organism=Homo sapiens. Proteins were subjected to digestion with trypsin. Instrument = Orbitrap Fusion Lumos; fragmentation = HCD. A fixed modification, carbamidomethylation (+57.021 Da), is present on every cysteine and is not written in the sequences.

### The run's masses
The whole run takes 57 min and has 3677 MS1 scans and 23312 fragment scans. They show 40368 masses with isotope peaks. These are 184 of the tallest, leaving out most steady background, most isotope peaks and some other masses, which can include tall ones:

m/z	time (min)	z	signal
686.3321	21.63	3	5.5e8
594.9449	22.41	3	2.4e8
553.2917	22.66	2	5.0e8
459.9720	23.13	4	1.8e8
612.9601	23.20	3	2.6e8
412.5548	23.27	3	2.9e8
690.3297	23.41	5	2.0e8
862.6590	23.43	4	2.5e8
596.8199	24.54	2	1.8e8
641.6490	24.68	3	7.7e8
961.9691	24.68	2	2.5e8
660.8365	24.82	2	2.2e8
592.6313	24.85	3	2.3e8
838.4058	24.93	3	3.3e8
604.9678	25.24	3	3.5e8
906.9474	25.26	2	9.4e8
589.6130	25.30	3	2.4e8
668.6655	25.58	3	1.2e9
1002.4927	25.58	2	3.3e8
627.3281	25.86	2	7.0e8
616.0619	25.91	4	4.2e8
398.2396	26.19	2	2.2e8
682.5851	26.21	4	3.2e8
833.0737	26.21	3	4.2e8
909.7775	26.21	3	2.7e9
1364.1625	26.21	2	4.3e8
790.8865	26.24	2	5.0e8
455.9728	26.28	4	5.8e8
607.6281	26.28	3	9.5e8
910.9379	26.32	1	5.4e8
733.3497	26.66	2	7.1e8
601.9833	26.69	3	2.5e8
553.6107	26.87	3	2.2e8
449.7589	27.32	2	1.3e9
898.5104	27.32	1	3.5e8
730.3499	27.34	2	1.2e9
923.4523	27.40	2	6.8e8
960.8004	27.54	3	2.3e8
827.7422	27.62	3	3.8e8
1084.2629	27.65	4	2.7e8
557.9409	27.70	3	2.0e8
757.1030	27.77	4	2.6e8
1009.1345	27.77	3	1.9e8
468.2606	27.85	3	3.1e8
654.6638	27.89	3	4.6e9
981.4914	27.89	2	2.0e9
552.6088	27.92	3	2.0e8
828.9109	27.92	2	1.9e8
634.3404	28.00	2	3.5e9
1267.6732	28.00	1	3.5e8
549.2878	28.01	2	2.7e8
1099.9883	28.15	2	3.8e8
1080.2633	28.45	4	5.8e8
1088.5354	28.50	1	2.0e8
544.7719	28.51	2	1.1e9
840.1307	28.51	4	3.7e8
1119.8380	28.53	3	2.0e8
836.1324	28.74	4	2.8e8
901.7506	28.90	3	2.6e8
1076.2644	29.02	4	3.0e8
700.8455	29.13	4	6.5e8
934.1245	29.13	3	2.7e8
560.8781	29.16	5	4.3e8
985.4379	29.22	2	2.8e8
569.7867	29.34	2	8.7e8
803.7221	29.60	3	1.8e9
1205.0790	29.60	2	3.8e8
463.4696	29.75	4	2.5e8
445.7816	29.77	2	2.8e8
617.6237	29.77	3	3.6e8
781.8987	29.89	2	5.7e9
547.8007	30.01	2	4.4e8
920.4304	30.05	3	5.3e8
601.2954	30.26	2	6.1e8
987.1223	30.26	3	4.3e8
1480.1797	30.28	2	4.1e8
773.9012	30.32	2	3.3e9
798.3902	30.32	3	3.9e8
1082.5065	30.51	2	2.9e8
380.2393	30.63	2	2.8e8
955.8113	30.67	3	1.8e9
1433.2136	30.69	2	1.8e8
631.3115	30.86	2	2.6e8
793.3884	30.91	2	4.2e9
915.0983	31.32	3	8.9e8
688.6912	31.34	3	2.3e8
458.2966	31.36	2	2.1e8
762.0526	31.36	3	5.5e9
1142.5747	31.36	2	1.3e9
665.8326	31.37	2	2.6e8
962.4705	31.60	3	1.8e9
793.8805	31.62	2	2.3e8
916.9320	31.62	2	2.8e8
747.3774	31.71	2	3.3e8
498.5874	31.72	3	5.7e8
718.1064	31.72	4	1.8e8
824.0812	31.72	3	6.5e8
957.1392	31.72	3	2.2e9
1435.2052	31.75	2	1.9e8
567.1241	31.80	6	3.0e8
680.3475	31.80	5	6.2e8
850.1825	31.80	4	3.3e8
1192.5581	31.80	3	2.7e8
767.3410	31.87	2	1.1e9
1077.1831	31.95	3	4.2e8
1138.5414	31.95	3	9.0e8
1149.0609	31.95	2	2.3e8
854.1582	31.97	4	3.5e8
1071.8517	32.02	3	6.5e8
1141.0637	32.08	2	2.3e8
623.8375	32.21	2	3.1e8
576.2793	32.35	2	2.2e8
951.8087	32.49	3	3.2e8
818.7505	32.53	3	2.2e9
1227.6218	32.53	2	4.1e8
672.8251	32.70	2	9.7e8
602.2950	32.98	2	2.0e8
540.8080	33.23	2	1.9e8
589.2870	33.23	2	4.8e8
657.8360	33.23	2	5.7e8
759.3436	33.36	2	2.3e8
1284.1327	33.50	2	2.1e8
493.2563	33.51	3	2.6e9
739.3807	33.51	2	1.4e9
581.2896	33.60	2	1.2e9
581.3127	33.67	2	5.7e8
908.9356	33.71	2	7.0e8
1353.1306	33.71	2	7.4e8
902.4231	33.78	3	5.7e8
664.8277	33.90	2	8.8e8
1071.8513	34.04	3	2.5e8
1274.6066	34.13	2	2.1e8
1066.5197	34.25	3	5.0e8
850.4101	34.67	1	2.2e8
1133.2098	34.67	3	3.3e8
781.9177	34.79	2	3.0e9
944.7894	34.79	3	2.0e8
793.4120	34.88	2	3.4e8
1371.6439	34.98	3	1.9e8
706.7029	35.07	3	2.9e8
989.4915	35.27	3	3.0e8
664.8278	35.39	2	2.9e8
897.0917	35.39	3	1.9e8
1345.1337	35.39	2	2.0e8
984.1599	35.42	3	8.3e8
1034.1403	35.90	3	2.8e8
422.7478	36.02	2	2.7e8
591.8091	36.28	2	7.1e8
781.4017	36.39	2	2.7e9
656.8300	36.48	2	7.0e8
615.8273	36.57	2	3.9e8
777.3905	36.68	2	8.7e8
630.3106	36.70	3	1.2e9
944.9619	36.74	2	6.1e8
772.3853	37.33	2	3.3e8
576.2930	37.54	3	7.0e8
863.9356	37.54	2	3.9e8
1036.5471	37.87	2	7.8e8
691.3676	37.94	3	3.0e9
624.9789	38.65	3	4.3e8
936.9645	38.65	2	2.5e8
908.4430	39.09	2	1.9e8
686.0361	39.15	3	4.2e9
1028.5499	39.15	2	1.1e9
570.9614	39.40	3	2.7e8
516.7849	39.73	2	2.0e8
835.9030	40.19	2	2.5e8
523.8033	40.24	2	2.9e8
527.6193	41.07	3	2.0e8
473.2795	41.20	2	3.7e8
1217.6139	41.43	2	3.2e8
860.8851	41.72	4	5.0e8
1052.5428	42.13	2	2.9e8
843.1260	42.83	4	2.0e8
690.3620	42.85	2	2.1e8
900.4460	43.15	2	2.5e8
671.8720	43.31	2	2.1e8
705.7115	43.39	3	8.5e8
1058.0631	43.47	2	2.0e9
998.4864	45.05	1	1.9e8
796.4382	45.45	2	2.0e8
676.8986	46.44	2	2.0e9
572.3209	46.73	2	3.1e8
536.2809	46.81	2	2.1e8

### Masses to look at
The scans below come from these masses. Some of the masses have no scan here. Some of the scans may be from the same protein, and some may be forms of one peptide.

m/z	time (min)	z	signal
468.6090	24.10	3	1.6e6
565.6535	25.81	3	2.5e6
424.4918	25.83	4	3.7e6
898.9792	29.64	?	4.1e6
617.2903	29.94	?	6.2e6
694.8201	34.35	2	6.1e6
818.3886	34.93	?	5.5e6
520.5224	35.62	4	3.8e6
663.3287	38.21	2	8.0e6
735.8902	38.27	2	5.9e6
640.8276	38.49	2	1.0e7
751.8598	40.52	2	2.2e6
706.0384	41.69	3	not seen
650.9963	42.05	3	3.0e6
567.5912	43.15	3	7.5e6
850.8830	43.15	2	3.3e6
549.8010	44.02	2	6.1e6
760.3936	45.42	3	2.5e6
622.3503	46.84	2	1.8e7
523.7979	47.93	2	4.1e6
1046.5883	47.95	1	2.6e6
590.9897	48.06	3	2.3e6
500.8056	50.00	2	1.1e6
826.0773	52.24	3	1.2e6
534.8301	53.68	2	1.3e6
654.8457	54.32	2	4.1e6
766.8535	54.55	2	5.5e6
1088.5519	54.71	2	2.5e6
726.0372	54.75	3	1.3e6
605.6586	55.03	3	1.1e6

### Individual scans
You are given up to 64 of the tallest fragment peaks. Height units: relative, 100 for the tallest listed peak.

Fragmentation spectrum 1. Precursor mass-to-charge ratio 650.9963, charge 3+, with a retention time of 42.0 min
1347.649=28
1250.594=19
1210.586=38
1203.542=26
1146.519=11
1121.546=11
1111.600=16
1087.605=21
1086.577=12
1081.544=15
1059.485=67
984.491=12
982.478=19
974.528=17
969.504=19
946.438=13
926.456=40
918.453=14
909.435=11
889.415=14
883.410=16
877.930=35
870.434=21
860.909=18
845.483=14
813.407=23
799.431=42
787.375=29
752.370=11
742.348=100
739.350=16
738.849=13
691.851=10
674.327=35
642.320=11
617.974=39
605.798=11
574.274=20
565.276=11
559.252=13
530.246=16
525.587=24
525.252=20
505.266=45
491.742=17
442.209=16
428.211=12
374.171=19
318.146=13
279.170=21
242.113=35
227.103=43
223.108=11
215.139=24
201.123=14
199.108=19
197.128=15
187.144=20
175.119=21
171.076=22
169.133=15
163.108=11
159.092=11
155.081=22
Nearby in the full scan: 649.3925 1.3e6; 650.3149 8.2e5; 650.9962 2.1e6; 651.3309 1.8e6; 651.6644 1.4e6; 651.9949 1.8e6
Marked peaks:
279.170  y2
505.266  y4
642.320  y5
870.434  y7
969.504  y8
813.407  y14^2
877.930  y15^2
926.456  y16^2
617.974  y16^3
197.128  b2
982.478  b9
491.742  b9^2
1081.544  b10
169.133  a2
318.146  int. SMV
374.171  int. PEF
Matches:
- VPEARPNSMVVEHPEFL | 98%

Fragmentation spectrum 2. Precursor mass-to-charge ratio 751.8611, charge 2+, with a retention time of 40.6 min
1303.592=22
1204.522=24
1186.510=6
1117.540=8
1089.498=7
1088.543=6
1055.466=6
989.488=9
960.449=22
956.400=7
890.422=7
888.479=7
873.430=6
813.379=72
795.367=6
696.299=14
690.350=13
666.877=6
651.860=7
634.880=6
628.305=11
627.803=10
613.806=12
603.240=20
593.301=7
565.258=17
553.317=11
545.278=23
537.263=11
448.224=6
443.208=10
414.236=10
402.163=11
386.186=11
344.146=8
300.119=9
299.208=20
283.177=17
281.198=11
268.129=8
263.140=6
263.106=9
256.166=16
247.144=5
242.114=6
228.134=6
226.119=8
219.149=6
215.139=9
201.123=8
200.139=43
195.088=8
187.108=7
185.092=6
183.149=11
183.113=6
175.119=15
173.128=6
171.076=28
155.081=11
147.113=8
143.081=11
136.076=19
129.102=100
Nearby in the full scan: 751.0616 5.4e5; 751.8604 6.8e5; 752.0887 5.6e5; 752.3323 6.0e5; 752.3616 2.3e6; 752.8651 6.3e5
Marked peaks:
386.186  y3
443.208  y4
603.240  y5
813.379  y7
960.449  y8
1089.498  y9
1204.522  y10
1303.592  y11
200.139  b2
299.208  b3
414.236  b4
690.350  b6
1117.540  b10
627.803  b11^2
1186.510  y10-H2O
183.113  b2-NH3
281.198  b3-H2O
344.146  int. VDE
565.258  int. PLCGH
696.299  int. PLCGHM
628.305  b11^2+i
Matches:
- AKVDEFPLCGHMV | 99%

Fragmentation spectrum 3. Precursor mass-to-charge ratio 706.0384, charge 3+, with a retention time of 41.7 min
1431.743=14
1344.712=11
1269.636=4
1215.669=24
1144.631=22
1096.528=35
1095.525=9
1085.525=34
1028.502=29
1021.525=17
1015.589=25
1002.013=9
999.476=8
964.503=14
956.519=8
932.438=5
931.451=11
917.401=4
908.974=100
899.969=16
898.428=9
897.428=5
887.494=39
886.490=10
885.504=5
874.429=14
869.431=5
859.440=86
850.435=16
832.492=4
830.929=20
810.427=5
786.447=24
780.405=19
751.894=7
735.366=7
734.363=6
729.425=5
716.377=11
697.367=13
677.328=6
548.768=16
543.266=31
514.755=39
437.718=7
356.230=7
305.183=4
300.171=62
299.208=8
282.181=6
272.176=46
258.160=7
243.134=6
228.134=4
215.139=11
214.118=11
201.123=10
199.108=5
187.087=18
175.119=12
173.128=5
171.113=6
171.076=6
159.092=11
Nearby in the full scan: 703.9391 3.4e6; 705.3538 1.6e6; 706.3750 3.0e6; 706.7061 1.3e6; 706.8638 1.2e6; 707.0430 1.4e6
Marked peaks:
175.119  y1
729.425  y6
786.447  y7
887.494  y8
1015.589  y9
1144.631  y10
1215.669  y11
1344.712  y12
1431.743  y13
716.377  y13^2
751.894  y14^2
780.405  y15^2
830.929  y16^2
859.440  y17^2
908.974  y18^2
1002.013  y19^2
300.171  b2
850.435  y17-H2O^2
899.969  y18-H2O^2
272.176  a2
215.139  int. EL-CO
243.134  int. EL
159.092  W immonium
Matches:
- LWVGTGASEAEKTGAQELLR | 99%

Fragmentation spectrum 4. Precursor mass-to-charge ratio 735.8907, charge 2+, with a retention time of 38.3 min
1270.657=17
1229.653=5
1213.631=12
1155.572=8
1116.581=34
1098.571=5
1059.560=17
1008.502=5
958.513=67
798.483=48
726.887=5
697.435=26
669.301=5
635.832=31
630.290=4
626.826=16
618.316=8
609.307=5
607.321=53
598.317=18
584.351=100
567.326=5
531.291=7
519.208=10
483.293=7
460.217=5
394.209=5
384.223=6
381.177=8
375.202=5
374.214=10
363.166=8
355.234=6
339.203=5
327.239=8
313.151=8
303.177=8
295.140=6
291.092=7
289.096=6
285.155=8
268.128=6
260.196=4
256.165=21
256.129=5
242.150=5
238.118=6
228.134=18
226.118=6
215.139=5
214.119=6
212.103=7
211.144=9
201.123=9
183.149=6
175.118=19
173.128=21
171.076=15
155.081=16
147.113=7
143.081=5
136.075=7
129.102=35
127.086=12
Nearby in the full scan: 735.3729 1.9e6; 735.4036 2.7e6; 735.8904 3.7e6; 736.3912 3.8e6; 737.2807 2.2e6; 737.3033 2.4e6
Marked peaks:
175.118  y1
303.177  y2
374.214  y3
584.351  y5
697.435  y6
798.483  y7
958.513  y8
1059.560  y9
1116.581  y10
1213.631  y11
607.321  y11^2
1270.657  y12
635.832  y12^2
201.123  b2
567.326  y5-NH3
1098.571  y10-H2O
598.317  y11-H2O^2
626.826  y12-H2O^2
394.209  b5-H2O
173.128  a2
726.887  precursor-H2O^2
127.086  int. GP-CO
155.081  int. GP
183.149  int. LP-CO
211.144  int. LP
212.103  int. GPG
215.139  int. TL
238.118  int. PGT-H2O
256.129  int. PGT
313.151  int. GPGT
630.290  int. PGTCTL
Matches:
- SLGPGTCTLPLAQR | 99%

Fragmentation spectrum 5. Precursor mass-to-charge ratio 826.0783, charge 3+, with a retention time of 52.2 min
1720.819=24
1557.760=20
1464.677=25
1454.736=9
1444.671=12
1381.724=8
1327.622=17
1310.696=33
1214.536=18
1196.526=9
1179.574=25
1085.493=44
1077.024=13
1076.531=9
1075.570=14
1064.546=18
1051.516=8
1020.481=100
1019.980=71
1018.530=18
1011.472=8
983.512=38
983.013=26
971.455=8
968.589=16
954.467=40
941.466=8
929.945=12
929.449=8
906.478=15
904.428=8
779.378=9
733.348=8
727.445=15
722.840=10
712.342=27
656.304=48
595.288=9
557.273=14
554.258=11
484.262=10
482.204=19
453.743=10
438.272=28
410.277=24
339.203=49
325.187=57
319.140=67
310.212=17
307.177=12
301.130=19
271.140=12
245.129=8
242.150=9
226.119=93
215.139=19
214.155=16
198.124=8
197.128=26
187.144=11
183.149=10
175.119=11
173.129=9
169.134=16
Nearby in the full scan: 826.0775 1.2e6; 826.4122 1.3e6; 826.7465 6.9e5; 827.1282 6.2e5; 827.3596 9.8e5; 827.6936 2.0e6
Marked peaks:
319.140  y2
482.204  y3
595.288  y4
1085.493  y8
1214.536  y9
1327.622  y10
1464.677  y11
971.455  y16^2
1019.980  y17^2
1076.531  y18^2
197.128  b2
325.187  b3
438.272  b4
941.466  b17^2
301.130  y2-H2O
1196.526  y9-H2O
307.177  b3-H2O
169.134  a2
410.277  a4
339.203  int. PQI
1020.481  y17^2+i
1077.024  y18^2+i
Matches:
- VPQIPFGSSVHIEPYTELYHY | 99%

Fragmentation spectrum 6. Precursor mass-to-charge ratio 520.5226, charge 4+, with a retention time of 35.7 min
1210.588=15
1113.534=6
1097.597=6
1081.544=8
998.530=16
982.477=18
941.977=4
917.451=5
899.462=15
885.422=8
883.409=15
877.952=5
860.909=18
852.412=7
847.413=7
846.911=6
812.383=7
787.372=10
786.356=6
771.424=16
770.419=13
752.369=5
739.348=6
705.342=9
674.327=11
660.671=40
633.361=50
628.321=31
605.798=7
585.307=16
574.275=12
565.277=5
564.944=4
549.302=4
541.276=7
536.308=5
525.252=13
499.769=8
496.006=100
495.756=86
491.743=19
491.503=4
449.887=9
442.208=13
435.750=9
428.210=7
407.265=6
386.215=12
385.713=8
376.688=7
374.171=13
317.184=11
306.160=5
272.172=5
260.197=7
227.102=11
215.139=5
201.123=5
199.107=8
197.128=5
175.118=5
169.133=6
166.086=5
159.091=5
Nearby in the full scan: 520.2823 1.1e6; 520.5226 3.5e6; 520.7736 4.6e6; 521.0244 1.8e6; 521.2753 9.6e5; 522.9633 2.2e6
Compared with scan 1, this peptide measures about 128.09 Da heavier. The peaks in common include that scan's b2, b9, b9^2 and b10. Shifted by that mass: that scan's y2 to 407.265 (y3 here), y4 to 633.361 (y5 here), y5 to 770.419 (y6 here), y7 to 998.530 (y8 here), y8 to 1097.597 (y9 here).
Marked peaks:
260.197  y2
407.265  y3
536.308  y4
633.361  y5
317.184  y5^2
770.419  y6
385.713  y6^2
899.462  y7
998.530  y8
499.769  y8^2
1097.597  y9
549.302  y9^2
585.307  y15^3
941.977  y16^2
628.321  y16^3
660.671  y17^3
495.756  y17^4
197.128  b2
982.477  b9
491.743  b9^2
1081.544  b10
541.276  b10^2
169.133  a2
374.171  int. PEF
496.006  y17^4+i
Matches:
- VPEARPNSMVVEHPEFLK | 99%

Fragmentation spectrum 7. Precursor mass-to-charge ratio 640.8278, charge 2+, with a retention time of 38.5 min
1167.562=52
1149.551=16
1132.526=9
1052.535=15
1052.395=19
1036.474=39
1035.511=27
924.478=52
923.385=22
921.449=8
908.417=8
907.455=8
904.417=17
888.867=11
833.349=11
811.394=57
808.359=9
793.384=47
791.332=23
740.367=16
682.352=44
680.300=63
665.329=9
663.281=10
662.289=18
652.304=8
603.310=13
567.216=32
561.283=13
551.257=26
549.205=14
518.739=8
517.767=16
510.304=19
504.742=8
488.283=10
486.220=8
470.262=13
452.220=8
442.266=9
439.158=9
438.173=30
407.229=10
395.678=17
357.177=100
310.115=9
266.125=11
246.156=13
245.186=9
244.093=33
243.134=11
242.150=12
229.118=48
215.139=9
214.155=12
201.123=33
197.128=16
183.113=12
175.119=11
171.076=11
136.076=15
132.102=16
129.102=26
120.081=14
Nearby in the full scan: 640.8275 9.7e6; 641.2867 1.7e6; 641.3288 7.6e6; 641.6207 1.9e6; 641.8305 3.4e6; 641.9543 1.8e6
Marked peaks:
132.102  y1
245.186  y2
510.304  y4
682.352  y6
811.394  y7
924.478  y8
1052.535  y9
1167.562  y10
229.118  b2
357.177  b3
470.262  b4
908.417  b8
1036.474  b9
518.739  b9^2
1149.551  b10
665.329  y6-NH3
793.384  y7-H2O
907.455  y8-NH3
1035.511  y9-NH3
517.767  y9-H2O^2
1132.526  b10-NH3
201.123  a2
442.266  a4
214.155  int. QL-CO
215.139  int. LE-CO
242.150  int. QL
243.134  int. LE
244.093  int. DQ
266.125  int. HQ
310.115  int. GDH
438.173  int. GDHQ
439.158  int. EGDH
486.220  int. DQLE
Matches:
- IDQLEGDHQLI | 99%

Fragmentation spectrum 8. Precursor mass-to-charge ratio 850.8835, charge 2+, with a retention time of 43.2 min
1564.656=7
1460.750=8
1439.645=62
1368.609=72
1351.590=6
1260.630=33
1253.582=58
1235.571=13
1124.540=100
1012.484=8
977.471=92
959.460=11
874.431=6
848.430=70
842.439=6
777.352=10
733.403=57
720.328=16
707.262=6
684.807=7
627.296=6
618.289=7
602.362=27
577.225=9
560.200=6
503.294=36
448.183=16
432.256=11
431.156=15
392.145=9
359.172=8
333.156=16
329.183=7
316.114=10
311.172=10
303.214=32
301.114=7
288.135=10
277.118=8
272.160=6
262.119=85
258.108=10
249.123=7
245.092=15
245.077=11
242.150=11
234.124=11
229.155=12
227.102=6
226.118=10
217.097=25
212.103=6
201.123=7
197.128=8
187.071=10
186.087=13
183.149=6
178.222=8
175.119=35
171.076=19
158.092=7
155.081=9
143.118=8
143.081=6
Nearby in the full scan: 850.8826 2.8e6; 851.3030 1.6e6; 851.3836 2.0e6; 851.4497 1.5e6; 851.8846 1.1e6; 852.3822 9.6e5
Marked peaks:
175.119  y1
303.214  y2
432.256  y3
503.294  y4
602.362  y5
733.403  y6
848.430  y7
977.471  y8
1124.540  y9
1253.582  y10
627.296  y10^2
1368.609  y11
684.807  y11^2
1439.645  y12
720.328  y12^2
777.352  y13^2
262.119  b2
333.156  b3
448.183  b4
577.225  b5
158.092  y1-NH3
959.460  y8-H2O
1235.571  y10-H2O
618.289  y10-H2O^2
1351.590  y11-NH3
245.092  b2-NH3
431.156  b4-NH3
560.200  b5-NH3
707.262  b6-NH3
234.124  a2
186.087  int. NA
187.071  int. AD
245.077  int. DE
249.123  int. EF-CO
277.118  int. EF
301.114  int. NAD
311.172  int. AEK-H2O
316.114  int. ADE
329.183  int. AEK
392.145  int. DEF
Matches:
- FNADEFEDMVAEKR | 99%

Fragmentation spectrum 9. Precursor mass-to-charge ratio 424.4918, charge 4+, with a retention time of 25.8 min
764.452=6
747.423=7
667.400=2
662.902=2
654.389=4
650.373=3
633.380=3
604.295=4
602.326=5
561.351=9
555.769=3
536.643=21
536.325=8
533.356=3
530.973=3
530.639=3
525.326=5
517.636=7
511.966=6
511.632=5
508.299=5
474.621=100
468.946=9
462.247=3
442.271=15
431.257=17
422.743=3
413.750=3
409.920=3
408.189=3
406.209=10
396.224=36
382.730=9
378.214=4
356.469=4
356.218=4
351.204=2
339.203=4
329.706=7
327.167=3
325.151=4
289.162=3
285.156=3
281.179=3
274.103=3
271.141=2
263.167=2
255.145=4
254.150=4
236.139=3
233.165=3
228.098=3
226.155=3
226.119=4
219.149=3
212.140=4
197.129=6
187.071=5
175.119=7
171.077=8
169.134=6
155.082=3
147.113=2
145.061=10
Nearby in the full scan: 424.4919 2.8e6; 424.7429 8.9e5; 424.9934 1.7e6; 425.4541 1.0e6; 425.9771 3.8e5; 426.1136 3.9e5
Marked peaks:
175.119  y1
525.326  y4
263.167  y4^2
667.400  y6
764.452  y7
382.730  y7^2
431.257  y8^2
536.325  y10^2
409.920  y11^3
662.902  y12^2
442.271  y12^3
474.621  y13^3
356.218  y13^4
517.636  y14^3
536.643  y15^3
145.061  b2
274.103  b3
255.145  y2-NH3
508.299  y4-NH3
650.373  y6-NH3
747.423  y7-NH3
422.743  y8-NH3^2
654.389  y12-NH3^2
187.071  int. GE
561.351  int. PPRPL
356.469  y13^4+i
Matches:
- SGEPPRPLPPAAPRPR | 99%

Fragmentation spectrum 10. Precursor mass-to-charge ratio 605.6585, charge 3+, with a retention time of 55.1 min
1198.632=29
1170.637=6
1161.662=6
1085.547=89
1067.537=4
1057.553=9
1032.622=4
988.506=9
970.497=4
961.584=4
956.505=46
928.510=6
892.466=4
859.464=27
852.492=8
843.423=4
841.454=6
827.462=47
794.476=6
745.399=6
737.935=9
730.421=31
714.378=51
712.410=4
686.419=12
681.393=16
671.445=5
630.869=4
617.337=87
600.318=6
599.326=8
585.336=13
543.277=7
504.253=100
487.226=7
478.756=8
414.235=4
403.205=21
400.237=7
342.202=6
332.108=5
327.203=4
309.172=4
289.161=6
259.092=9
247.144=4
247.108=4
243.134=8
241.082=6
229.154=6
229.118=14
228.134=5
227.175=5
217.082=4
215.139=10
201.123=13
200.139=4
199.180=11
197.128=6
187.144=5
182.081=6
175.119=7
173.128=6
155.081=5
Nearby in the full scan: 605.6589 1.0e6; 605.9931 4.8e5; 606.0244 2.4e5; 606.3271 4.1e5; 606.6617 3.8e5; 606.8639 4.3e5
Marked peaks:
175.119  y1
289.161  y2
403.205  y3
504.253  y4
617.337  y5
309.172  y5^2
730.421  y6
859.464  y7
988.506  y8
201.123  b2
585.336  b5
714.378  b6
827.462  b7
414.235  b7^2
956.505  b8
478.756  b8^2
1085.547  b9
543.277  b9^2
1198.632  b10
487.226  y4-NH3
599.326  y5-H2O
712.410  y6-H2O
841.454  y7-H2O
970.497  y8-H2O
1067.537  b9-H2O
173.128  a2
928.510  a8
1057.553  a9
1170.637  a10
187.144  int. LT-CO
197.128  int. LT-H2O
199.180  int. LL-CO
215.139  int. LT
227.175  int. LL
229.118  int. LD
241.082  int. EE-H2O
243.134  int. EL
259.092  int. EE
Matches:
- SLRLDELEELLTNNR | 99%

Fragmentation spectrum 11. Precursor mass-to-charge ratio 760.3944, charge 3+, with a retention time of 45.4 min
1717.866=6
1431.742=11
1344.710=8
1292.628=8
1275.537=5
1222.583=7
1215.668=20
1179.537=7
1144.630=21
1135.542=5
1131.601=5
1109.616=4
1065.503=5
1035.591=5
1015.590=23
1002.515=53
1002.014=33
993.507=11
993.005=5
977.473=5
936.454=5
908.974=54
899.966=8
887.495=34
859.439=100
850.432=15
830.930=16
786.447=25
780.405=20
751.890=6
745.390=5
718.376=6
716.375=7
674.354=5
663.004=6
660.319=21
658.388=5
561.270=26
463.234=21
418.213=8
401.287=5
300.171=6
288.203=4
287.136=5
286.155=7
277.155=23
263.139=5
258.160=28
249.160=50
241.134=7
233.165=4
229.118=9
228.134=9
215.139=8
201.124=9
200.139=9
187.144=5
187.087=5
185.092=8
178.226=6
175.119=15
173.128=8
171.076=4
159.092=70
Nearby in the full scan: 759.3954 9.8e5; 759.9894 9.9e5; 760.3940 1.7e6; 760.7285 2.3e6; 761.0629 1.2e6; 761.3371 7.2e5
Compared with scan 3, the neutral mass is about 163.07 Da heavier. Recurring here: that scan's y13, y13^2, y14^2, y15^2, y16^2, y17^2, y18^2 and y19^2. Moved by the same mass: scan 3's b2 to 463.234 (b3 here).
Marked peaks:
175.119  y1
288.203  y2
401.287  y3
658.388  y5
786.447  y7
887.495  y8
1015.590  y9
1144.630  y10
1215.668  y11
1344.710  y12
1431.742  y13
716.375  y13^2
751.890  y14^2
780.405  y15^2
830.930  y16^2
1717.866  y17
859.439  y17^2
908.974  y18^2
1002.014  y19^2
277.155  b2
463.234  b3
1135.542  b11
850.432  y17-H2O^2
899.966  y18-H2O^2
993.005  y19-H2O^2
993.507  y19-NH3^2
249.160  a2
258.160  int. WV-CO
286.155  int. WV
287.136  int. GTGA
300.171  int. LW
159.092  W immonium
1002.515  y19^2+i
Matches:
- YLWVGTGASEAEKTGAQELLR | 99%

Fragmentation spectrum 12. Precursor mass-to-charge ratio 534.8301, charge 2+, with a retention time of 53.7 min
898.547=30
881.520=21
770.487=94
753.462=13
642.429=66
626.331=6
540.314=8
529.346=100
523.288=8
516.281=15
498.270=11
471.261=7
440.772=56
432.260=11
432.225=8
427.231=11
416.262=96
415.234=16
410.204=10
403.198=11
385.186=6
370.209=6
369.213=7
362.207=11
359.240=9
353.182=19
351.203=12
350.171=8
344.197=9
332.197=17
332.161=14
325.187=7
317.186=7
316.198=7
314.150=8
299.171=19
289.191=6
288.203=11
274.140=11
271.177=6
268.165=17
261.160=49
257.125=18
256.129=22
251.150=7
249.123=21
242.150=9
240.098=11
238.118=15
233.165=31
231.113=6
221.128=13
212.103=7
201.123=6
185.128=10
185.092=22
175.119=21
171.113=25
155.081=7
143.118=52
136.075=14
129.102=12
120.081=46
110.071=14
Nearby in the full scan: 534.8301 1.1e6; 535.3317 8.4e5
Marked peaks:
175.119  y1
288.203  y2
359.240  y3
416.262  y4
529.346  y5
642.429  y6
770.487  y7
898.547  y8
171.113  b2
299.171  b3
427.231  b4
540.314  b5
753.462  y7-NH3
881.520  y8-NH3
410.204  b4-NH3
523.288  b5-NH3
143.118  a2
271.177  a3
185.128  int. AL
242.150  int. LQ
257.125  int. QQ
370.209  int. LQQ
Matches:
- GLQQLLGALR | 99%

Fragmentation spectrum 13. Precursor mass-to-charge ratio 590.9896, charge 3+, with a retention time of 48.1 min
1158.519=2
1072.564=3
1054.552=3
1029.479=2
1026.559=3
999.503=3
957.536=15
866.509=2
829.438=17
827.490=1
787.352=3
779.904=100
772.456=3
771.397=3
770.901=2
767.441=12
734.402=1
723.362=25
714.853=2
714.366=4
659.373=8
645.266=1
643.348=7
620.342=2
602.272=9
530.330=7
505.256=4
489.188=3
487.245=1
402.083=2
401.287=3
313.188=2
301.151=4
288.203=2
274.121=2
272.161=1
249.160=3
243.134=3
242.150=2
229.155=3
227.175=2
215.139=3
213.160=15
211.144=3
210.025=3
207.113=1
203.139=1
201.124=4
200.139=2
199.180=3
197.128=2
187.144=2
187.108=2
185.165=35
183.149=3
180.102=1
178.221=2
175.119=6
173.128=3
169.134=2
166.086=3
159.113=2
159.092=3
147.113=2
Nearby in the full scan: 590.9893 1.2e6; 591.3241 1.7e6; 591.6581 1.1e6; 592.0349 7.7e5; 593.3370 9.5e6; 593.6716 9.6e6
Marked peaks:
175.119  y1
288.203  y2
401.287  y3
530.330  y4
659.373  y5
772.456  y6
957.536  y9
1072.564  y10
643.348  y12^2
723.362  y13^2
779.904  y14^2
829.438  y15^2
213.160  b2
999.503  b10
1054.552  y10-H2O
714.853  y13-NH3^2
770.901  y14-H2O^2
771.397  y14-NH3^2
185.165  a2
199.180  int. LI-CO
215.139  int. LE-CO
227.175  int. LI
242.150  int. GAL
243.134  int. LE
274.121  int. LC
487.245  int. LCGR
489.188  int. CGRN[+0.9840]
Matches:
- LVLCGRN[+0.9840]GGALEELIR | 98%

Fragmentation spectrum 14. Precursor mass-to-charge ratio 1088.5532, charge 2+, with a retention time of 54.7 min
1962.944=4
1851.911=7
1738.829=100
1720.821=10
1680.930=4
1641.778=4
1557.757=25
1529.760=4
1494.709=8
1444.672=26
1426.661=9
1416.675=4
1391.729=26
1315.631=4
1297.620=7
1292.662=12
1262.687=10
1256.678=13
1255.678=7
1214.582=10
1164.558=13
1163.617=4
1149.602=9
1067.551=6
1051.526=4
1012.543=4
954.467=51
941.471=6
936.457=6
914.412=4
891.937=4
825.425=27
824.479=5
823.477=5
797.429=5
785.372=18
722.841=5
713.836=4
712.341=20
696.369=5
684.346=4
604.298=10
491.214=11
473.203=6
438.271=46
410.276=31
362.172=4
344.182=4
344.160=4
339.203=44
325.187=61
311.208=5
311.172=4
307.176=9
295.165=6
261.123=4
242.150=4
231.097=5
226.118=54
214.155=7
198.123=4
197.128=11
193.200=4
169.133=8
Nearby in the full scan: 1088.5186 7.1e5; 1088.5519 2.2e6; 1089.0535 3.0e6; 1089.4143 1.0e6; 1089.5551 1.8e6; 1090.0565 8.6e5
Compared with scan 5, the neutral mass is about 300.12 Da lighter. Recurring here: that scan's b2, b3, b4 and b17^2. Moved by the same mass: scan 5's y4 to 295.165 (y2 here), y8 to 785.372 (y6 here), y9 to 914.412 (y7 here), y11 to 1164.558 (y9 here).
Marked peaks:
295.165  y2
785.372  y6
914.412  y7
1164.558  y9
1494.709  y13
1641.778  y14
1738.829  y15
1851.911  y16
197.128  b2
325.187  b3
438.271  b4
1012.543  b10
1149.602  b11
1262.687  b12
1391.729  b13
696.369  b13^2
941.471  b17^2
1720.821  y15-H2O
1962.944  y17-NH3
307.176  b3-H2O
169.133  a2
410.276  a4
198.123  int. PQ-CO
214.155  int. QI-CO
226.118  int. PQ
231.097  int. TE
242.150  int. QI
261.123  int. PY
339.203  int. PQI
344.160  int. PYT-H2O
344.182  int. TEL
362.172  int. PYT
491.214  int. EPYT
604.298  int. PYTEL
Matches:
- VPQIPFGSSVHIEPYTELY | 99%

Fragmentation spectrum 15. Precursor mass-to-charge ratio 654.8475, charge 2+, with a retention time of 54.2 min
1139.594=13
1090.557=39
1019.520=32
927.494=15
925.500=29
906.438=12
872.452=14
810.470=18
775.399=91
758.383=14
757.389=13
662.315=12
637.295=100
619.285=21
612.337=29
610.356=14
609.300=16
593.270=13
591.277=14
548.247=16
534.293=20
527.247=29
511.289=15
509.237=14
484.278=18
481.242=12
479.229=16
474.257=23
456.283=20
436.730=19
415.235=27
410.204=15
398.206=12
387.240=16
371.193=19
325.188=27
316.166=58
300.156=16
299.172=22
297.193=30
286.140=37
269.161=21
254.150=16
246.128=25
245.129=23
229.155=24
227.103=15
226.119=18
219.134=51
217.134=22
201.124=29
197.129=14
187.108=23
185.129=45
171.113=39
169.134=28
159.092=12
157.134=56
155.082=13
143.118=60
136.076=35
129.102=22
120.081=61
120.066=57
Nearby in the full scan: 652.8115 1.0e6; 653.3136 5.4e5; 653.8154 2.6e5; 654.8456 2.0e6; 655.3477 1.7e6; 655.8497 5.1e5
Marked peaks:
120.066  y1
219.134  y2
534.293  y5
185.129  b2
371.193  b4
484.278  b5
612.337  b6
775.399  b7
872.452  b8
1019.520  b9
1090.557  b10
201.124  y2-H2O
757.389  b7-H2O
157.134  a2
456.283  a5
299.172  int. GLQ
300.156  int. LEG
316.166  int. PFA
415.235  int. PFAV
479.229  int. YPFA
120.081  F immonium
136.076  Y immonium
Matches:
- ALEGLQYPFAVT | 99%

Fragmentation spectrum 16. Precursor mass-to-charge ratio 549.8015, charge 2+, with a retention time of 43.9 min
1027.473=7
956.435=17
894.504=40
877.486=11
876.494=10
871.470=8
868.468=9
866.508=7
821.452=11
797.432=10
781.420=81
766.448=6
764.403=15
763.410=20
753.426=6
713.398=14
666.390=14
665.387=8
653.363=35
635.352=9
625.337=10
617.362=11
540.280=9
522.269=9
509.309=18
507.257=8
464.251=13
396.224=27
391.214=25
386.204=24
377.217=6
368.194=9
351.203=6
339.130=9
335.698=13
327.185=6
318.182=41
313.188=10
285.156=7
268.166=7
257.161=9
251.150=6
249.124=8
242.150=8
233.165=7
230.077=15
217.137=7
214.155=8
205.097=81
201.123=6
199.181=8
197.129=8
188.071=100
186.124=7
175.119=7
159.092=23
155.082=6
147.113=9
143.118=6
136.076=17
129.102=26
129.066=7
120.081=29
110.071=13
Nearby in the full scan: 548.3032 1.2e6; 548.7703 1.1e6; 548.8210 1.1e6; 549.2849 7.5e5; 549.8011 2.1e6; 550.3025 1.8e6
Marked peaks:
205.097  y1
318.182  y2
713.398  y6
129.066  b2
257.161  b3
386.204  b4
540.280  b6
653.363  b7
327.185  b7^2
781.420  b8
391.214  b8^2
894.504  b9
368.194  b4-H2O
522.269  b6-H2O
635.352  b7-H2O
763.410  b8-H2O
876.494  b9-H2O
877.486  b9-NH3
753.426  a8
866.508  a9
155.082  int. PG
186.124  int. GK
214.155  int. LQ-CO
242.150  int. LQ
268.166  int. PGL
396.224  int. PGLQ
509.309  int. PGLQI
159.092  W immonium
Matches:
- AGKEPGLQIW | 99%

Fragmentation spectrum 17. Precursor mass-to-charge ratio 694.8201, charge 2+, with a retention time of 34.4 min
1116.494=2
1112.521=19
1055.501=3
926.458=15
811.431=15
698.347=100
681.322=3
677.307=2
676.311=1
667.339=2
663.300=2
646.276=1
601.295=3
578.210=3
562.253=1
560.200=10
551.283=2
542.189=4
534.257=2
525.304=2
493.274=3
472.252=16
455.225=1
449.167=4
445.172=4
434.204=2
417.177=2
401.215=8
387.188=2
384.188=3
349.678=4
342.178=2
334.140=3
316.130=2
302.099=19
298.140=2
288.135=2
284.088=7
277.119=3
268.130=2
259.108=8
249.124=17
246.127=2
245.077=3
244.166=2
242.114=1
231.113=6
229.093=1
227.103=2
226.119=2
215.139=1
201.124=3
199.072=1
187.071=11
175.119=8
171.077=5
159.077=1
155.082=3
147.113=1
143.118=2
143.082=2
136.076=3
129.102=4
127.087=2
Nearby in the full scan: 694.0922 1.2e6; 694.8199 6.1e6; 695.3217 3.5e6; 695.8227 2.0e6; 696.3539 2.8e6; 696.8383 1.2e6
Marked peaks:
175.119  y1
401.215  y3
472.252  y4
601.295  y5
698.347  y6
349.678  y6^2
811.431  y7
926.458  y8
1055.501  y9
1112.521  y10
277.119  b2
334.140  b3
578.210  b5
384.188  y3-NH3
455.225  y4-NH3
681.322  y6-NH3
259.108  b2-H2O
316.130  b3-H2O
445.172  b4-H2O
560.200  b5-H2O
249.124  a2
159.077  int. GE-CO
187.071  int. GE
227.103  int. PE
245.077  int. ED
284.088  int. GED-H2O
298.140  int. PEA
302.099  int. GED
449.167  int. FGED
Matches:
- EFGEDIPEAPER | 99%

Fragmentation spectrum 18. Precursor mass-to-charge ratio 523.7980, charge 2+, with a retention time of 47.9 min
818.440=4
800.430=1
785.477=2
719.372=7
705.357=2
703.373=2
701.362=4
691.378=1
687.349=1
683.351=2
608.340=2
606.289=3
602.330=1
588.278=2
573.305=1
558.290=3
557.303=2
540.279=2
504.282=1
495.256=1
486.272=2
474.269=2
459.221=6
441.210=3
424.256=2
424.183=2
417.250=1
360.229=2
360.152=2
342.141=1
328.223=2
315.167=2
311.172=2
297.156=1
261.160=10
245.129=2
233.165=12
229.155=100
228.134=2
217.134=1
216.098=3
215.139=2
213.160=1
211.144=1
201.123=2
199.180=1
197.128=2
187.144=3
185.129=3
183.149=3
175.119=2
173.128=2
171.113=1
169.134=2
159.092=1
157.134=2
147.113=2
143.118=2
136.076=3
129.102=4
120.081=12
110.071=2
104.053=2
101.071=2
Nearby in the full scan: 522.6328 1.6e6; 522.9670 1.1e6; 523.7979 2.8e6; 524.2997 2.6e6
Marked peaks:
229.155  y2
328.223  y3
261.160  b2
360.229  b3
417.250  b4
504.282  b5
719.372  b7
818.440  b8
211.144  y2-H2O
486.272  b5-H2O
573.305  b6-H2O
701.362  b7-H2O
800.430  b8-H2O
233.165  a2
691.378  a7
169.134  int. VP-CO
197.128  int. VP
216.098  int. SQ
228.134  int. QV
297.156  int. SQV-H2O
315.167  int. SQV
360.152  int. GSSQ
101.071  Q immonium
120.081  F immonium
Matches:
- IFVGSSQVPI | 99%

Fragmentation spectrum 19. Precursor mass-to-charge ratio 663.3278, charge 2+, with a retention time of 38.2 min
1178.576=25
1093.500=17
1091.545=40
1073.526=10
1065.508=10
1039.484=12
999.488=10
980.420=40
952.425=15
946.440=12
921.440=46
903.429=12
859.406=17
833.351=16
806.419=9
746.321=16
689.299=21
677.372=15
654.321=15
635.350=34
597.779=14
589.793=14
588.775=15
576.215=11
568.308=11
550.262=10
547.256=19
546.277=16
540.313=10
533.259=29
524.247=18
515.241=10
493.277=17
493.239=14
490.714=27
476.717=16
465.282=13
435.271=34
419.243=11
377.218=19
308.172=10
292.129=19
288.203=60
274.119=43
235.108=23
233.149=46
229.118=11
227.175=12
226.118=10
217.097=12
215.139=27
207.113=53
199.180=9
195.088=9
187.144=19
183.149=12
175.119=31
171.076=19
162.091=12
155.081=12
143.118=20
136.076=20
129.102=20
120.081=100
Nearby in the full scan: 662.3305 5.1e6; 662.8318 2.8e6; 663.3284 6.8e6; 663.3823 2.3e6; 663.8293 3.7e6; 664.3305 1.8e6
Marked peaks:
233.149  y2
540.313  y5
677.372  y6
806.419  y7
921.440  y8
1091.545  y10
546.277  y10^2
1178.576  y11
589.793  y11^2
235.108  b2
292.129  b3
980.420  b9
490.714  b9^2
1093.500  b10
547.256  b10^2
597.779  b11^2
215.139  y2-H2O
465.282  y4-H2O
903.429  y8-H2O
217.097  b2-H2O
274.119  b3-H2O
588.775  b11-H2O^2
207.113  a2
952.425  a9
1065.508  a10
654.321  precursor-H2O^2
195.088  int. HG
229.118  int. ID
308.172  int. GHL
120.081  F immonium
Matches:
- FSGIDEHGHLTI | 99%

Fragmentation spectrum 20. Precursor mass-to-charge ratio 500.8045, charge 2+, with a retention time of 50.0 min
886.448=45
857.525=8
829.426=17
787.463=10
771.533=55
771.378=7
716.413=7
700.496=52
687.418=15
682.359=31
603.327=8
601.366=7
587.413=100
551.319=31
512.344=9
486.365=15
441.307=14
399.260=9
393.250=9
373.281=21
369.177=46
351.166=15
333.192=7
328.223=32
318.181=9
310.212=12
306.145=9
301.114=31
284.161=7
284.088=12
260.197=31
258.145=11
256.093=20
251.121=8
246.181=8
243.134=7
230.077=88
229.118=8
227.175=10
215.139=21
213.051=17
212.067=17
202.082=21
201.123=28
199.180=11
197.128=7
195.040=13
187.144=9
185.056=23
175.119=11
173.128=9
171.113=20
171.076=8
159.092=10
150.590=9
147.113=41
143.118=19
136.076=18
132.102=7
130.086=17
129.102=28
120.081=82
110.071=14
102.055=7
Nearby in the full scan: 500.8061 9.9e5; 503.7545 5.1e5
Marked peaks:
147.113  y1
260.197  y2
373.281  y3
486.365  y4
587.413  y5
700.496  y6
771.533  y7
230.077  b2
301.114  b3
129.102  y1-H2O
130.086  y1-NH3
212.067  b2-H2O
213.051  b2-NH3
284.088  b3-NH3
202.082  a2
310.212  int. LTL-H2O
328.223  int. LTL
399.260  int. ALTL
441.307  int. LTLL
Matches:
- DNALTLLIK | 99%
Apparently also in the isolation window: LGFMSAFVK [z=2] - b2 171.113, y2 246.181, b3 318.181, y3 393.250, y5 551.319, y6 682.359, y7 829.426, y8 886.448

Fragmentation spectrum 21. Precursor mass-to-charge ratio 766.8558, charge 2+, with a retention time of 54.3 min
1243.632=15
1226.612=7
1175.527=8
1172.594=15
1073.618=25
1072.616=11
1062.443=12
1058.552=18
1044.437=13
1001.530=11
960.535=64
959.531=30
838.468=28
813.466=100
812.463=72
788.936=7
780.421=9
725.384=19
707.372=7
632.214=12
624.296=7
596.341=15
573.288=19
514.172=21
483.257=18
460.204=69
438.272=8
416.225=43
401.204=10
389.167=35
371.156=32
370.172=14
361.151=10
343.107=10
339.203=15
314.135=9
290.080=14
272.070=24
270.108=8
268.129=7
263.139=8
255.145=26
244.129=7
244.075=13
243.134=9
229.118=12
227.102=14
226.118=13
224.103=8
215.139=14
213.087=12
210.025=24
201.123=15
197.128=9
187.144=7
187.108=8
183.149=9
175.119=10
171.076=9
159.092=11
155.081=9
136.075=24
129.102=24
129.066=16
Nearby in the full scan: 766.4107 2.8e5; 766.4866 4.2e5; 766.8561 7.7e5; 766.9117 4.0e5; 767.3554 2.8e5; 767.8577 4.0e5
Marked peaks:
255.145  y2
370.172  y3
483.257  y4
596.341  y5
725.384  y6
838.468  y7
1001.530  y8
1058.552  y9
1172.594  y10
1243.632  y11
290.080  b2
707.372  y6-H2O
1226.612  y11-NH3
272.070  b2-H2O
343.107  b3-H2O
514.172  b5-H2O
136.075  Y immonium
Matches:
- ECANGYLELLDHV | 99%

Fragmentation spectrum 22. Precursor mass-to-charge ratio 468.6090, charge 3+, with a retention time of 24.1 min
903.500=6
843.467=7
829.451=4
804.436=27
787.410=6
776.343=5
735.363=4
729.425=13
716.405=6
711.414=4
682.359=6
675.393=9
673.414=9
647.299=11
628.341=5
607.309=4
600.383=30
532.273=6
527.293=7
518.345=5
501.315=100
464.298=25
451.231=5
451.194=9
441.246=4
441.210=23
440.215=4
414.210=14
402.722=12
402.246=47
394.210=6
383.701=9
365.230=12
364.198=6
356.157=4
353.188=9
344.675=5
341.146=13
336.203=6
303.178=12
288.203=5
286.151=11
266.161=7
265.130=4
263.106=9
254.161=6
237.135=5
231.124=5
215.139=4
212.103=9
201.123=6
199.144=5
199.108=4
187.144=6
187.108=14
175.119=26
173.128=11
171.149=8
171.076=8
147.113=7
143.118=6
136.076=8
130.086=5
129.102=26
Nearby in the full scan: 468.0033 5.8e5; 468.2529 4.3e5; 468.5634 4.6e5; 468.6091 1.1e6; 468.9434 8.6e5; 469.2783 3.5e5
Marked peaks:
175.119  y1
303.178  y2
402.246  y3
501.315  y4
600.383  y5
729.425  y6
843.467  y7
266.161  b2
365.230  b3
464.298  b4
675.393  b6
804.436  b7
402.722  b7^2
903.500  b8
286.151  y2-NH3
711.414  y6-H2O
787.410  b7-NH3
394.210  b7-NH3^2
171.149  int. VV-CO
199.144  int. VV
212.103  int. PN
237.135  int. HV
336.203  int. HVV
341.146  int. PNE
440.215  int. VPNE
Matches:
- KHVVPNEVVVQR | 99%

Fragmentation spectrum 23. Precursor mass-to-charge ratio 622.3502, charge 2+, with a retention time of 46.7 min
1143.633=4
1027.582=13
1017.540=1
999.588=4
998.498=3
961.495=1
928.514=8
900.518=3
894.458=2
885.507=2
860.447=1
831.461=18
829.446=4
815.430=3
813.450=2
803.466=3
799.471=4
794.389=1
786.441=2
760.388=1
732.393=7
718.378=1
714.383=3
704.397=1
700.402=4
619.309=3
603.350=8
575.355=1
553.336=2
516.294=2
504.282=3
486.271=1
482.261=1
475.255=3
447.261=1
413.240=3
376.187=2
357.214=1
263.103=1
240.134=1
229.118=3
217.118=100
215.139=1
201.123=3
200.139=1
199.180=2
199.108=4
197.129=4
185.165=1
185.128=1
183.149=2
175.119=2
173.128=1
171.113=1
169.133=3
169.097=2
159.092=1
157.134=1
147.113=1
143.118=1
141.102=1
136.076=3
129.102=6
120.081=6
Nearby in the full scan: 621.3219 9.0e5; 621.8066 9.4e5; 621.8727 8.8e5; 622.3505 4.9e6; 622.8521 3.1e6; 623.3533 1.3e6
Marked peaks:
217.118  y2
413.240  y4
229.118  b2
357.214  b3
504.282  b4
619.309  b5
732.393  b6
831.461  b7
928.514  b8
1027.582  b9
199.108  y2-H2O
486.271  b4-H2O
714.383  b6-H2O
813.450  b7-H2O
201.123  a2
704.397  a6
803.466  a7
900.518  a8
999.588  a9
169.133  int. VP-CO
197.129  int. VP
263.103  int. FD
376.187  int. FDL
475.255  int. FDLV
120.081  F immonium
Matches:
- VEKFDLVPVPT | 99%

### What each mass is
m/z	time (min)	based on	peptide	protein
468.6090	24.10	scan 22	KHVVPNEVVVQR	GSN
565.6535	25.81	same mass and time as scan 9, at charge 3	SGEPPRPLPPAAPRPR	LTBP2
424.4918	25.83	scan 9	SGEPPRPLPPAAPRPR	LTBP2
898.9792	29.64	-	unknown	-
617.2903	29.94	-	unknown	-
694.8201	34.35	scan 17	EFGEDIPEAPER	NARS1
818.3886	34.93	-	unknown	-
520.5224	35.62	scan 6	VPEARPNSMVVEHPEFLK	GSN
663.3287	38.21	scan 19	FSGIDEHGHLTI	NID1
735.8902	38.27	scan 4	SLGPGTCTLPLAQR	LTBP2
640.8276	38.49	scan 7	IDQLEGDHQLI	ACTN1
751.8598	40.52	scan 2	AKVDEFPLCGHMV	RPL10
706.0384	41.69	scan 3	LWVGTGASEAEKTGAQELLR	GSN
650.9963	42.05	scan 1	VPEARPNSMVVEHPEFL	GSN
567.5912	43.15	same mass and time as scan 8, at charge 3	FNADEFEDMVAEKR	RPL10
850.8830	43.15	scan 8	FNADEFEDMVAEKR	RPL10
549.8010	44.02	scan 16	AGKEPGLQIW	GSN
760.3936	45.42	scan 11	YLWVGTGASEAEKTGAQELLR	GSN
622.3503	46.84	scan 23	VEKFDLVPVPT	GSN
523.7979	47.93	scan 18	IFVGSSQVPI	NID1
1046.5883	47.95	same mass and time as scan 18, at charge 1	IFVGSSQVPI	NID1
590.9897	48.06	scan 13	LVLCGRN[+0.9840]GGALEELIR	DHRS7B
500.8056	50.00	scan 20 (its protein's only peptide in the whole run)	DNALTLLIK	UNC45A (rests on one peptide)
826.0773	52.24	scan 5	VPQIPFGSSVHIEPYTELYHY	NID1
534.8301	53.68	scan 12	GLQQLLGALR	SPR
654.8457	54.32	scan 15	ALEGLQYPFAVT	NID1
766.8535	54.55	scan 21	ECANGYLELLDHV	TLN1
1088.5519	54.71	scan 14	VPQIPFGSSVHIEPYTELY	NID1
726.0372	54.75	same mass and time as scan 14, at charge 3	VPQIPFGSSVHIEPYTELY	NID1
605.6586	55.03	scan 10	SLRLDELEELLTNNR	NDUFS2

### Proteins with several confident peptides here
- Scans 1, 3, 6, 11, 16, 22 and 23: 7 peptides of Gelsolin (GSN, P06396). These scans cover residues 44-71, 73-83, 177-188 and 603-623 of its 782 residues.
- Scans 2 and 8: 2 peptides of Large ribosomal subunit protein uL16 (RPL10, P27635). These scans cover residues 41-53 and 176-189 of its 214 residues.
- Scans 4 and 9: 2 peptides of Latent-transforming growth factor beta-binding protein 2 (LTBP2, Q14767). These scans cover residues 533-548 and 677-690 of its 1821 residues.
- Scans 5, 14, 15, 18 and 19: 5 peptides of Nidogen-1 (NID1, P14543). These scans cover residues 442-451, 537-548, 556-576 and 1146-1157 of its 1247 residues.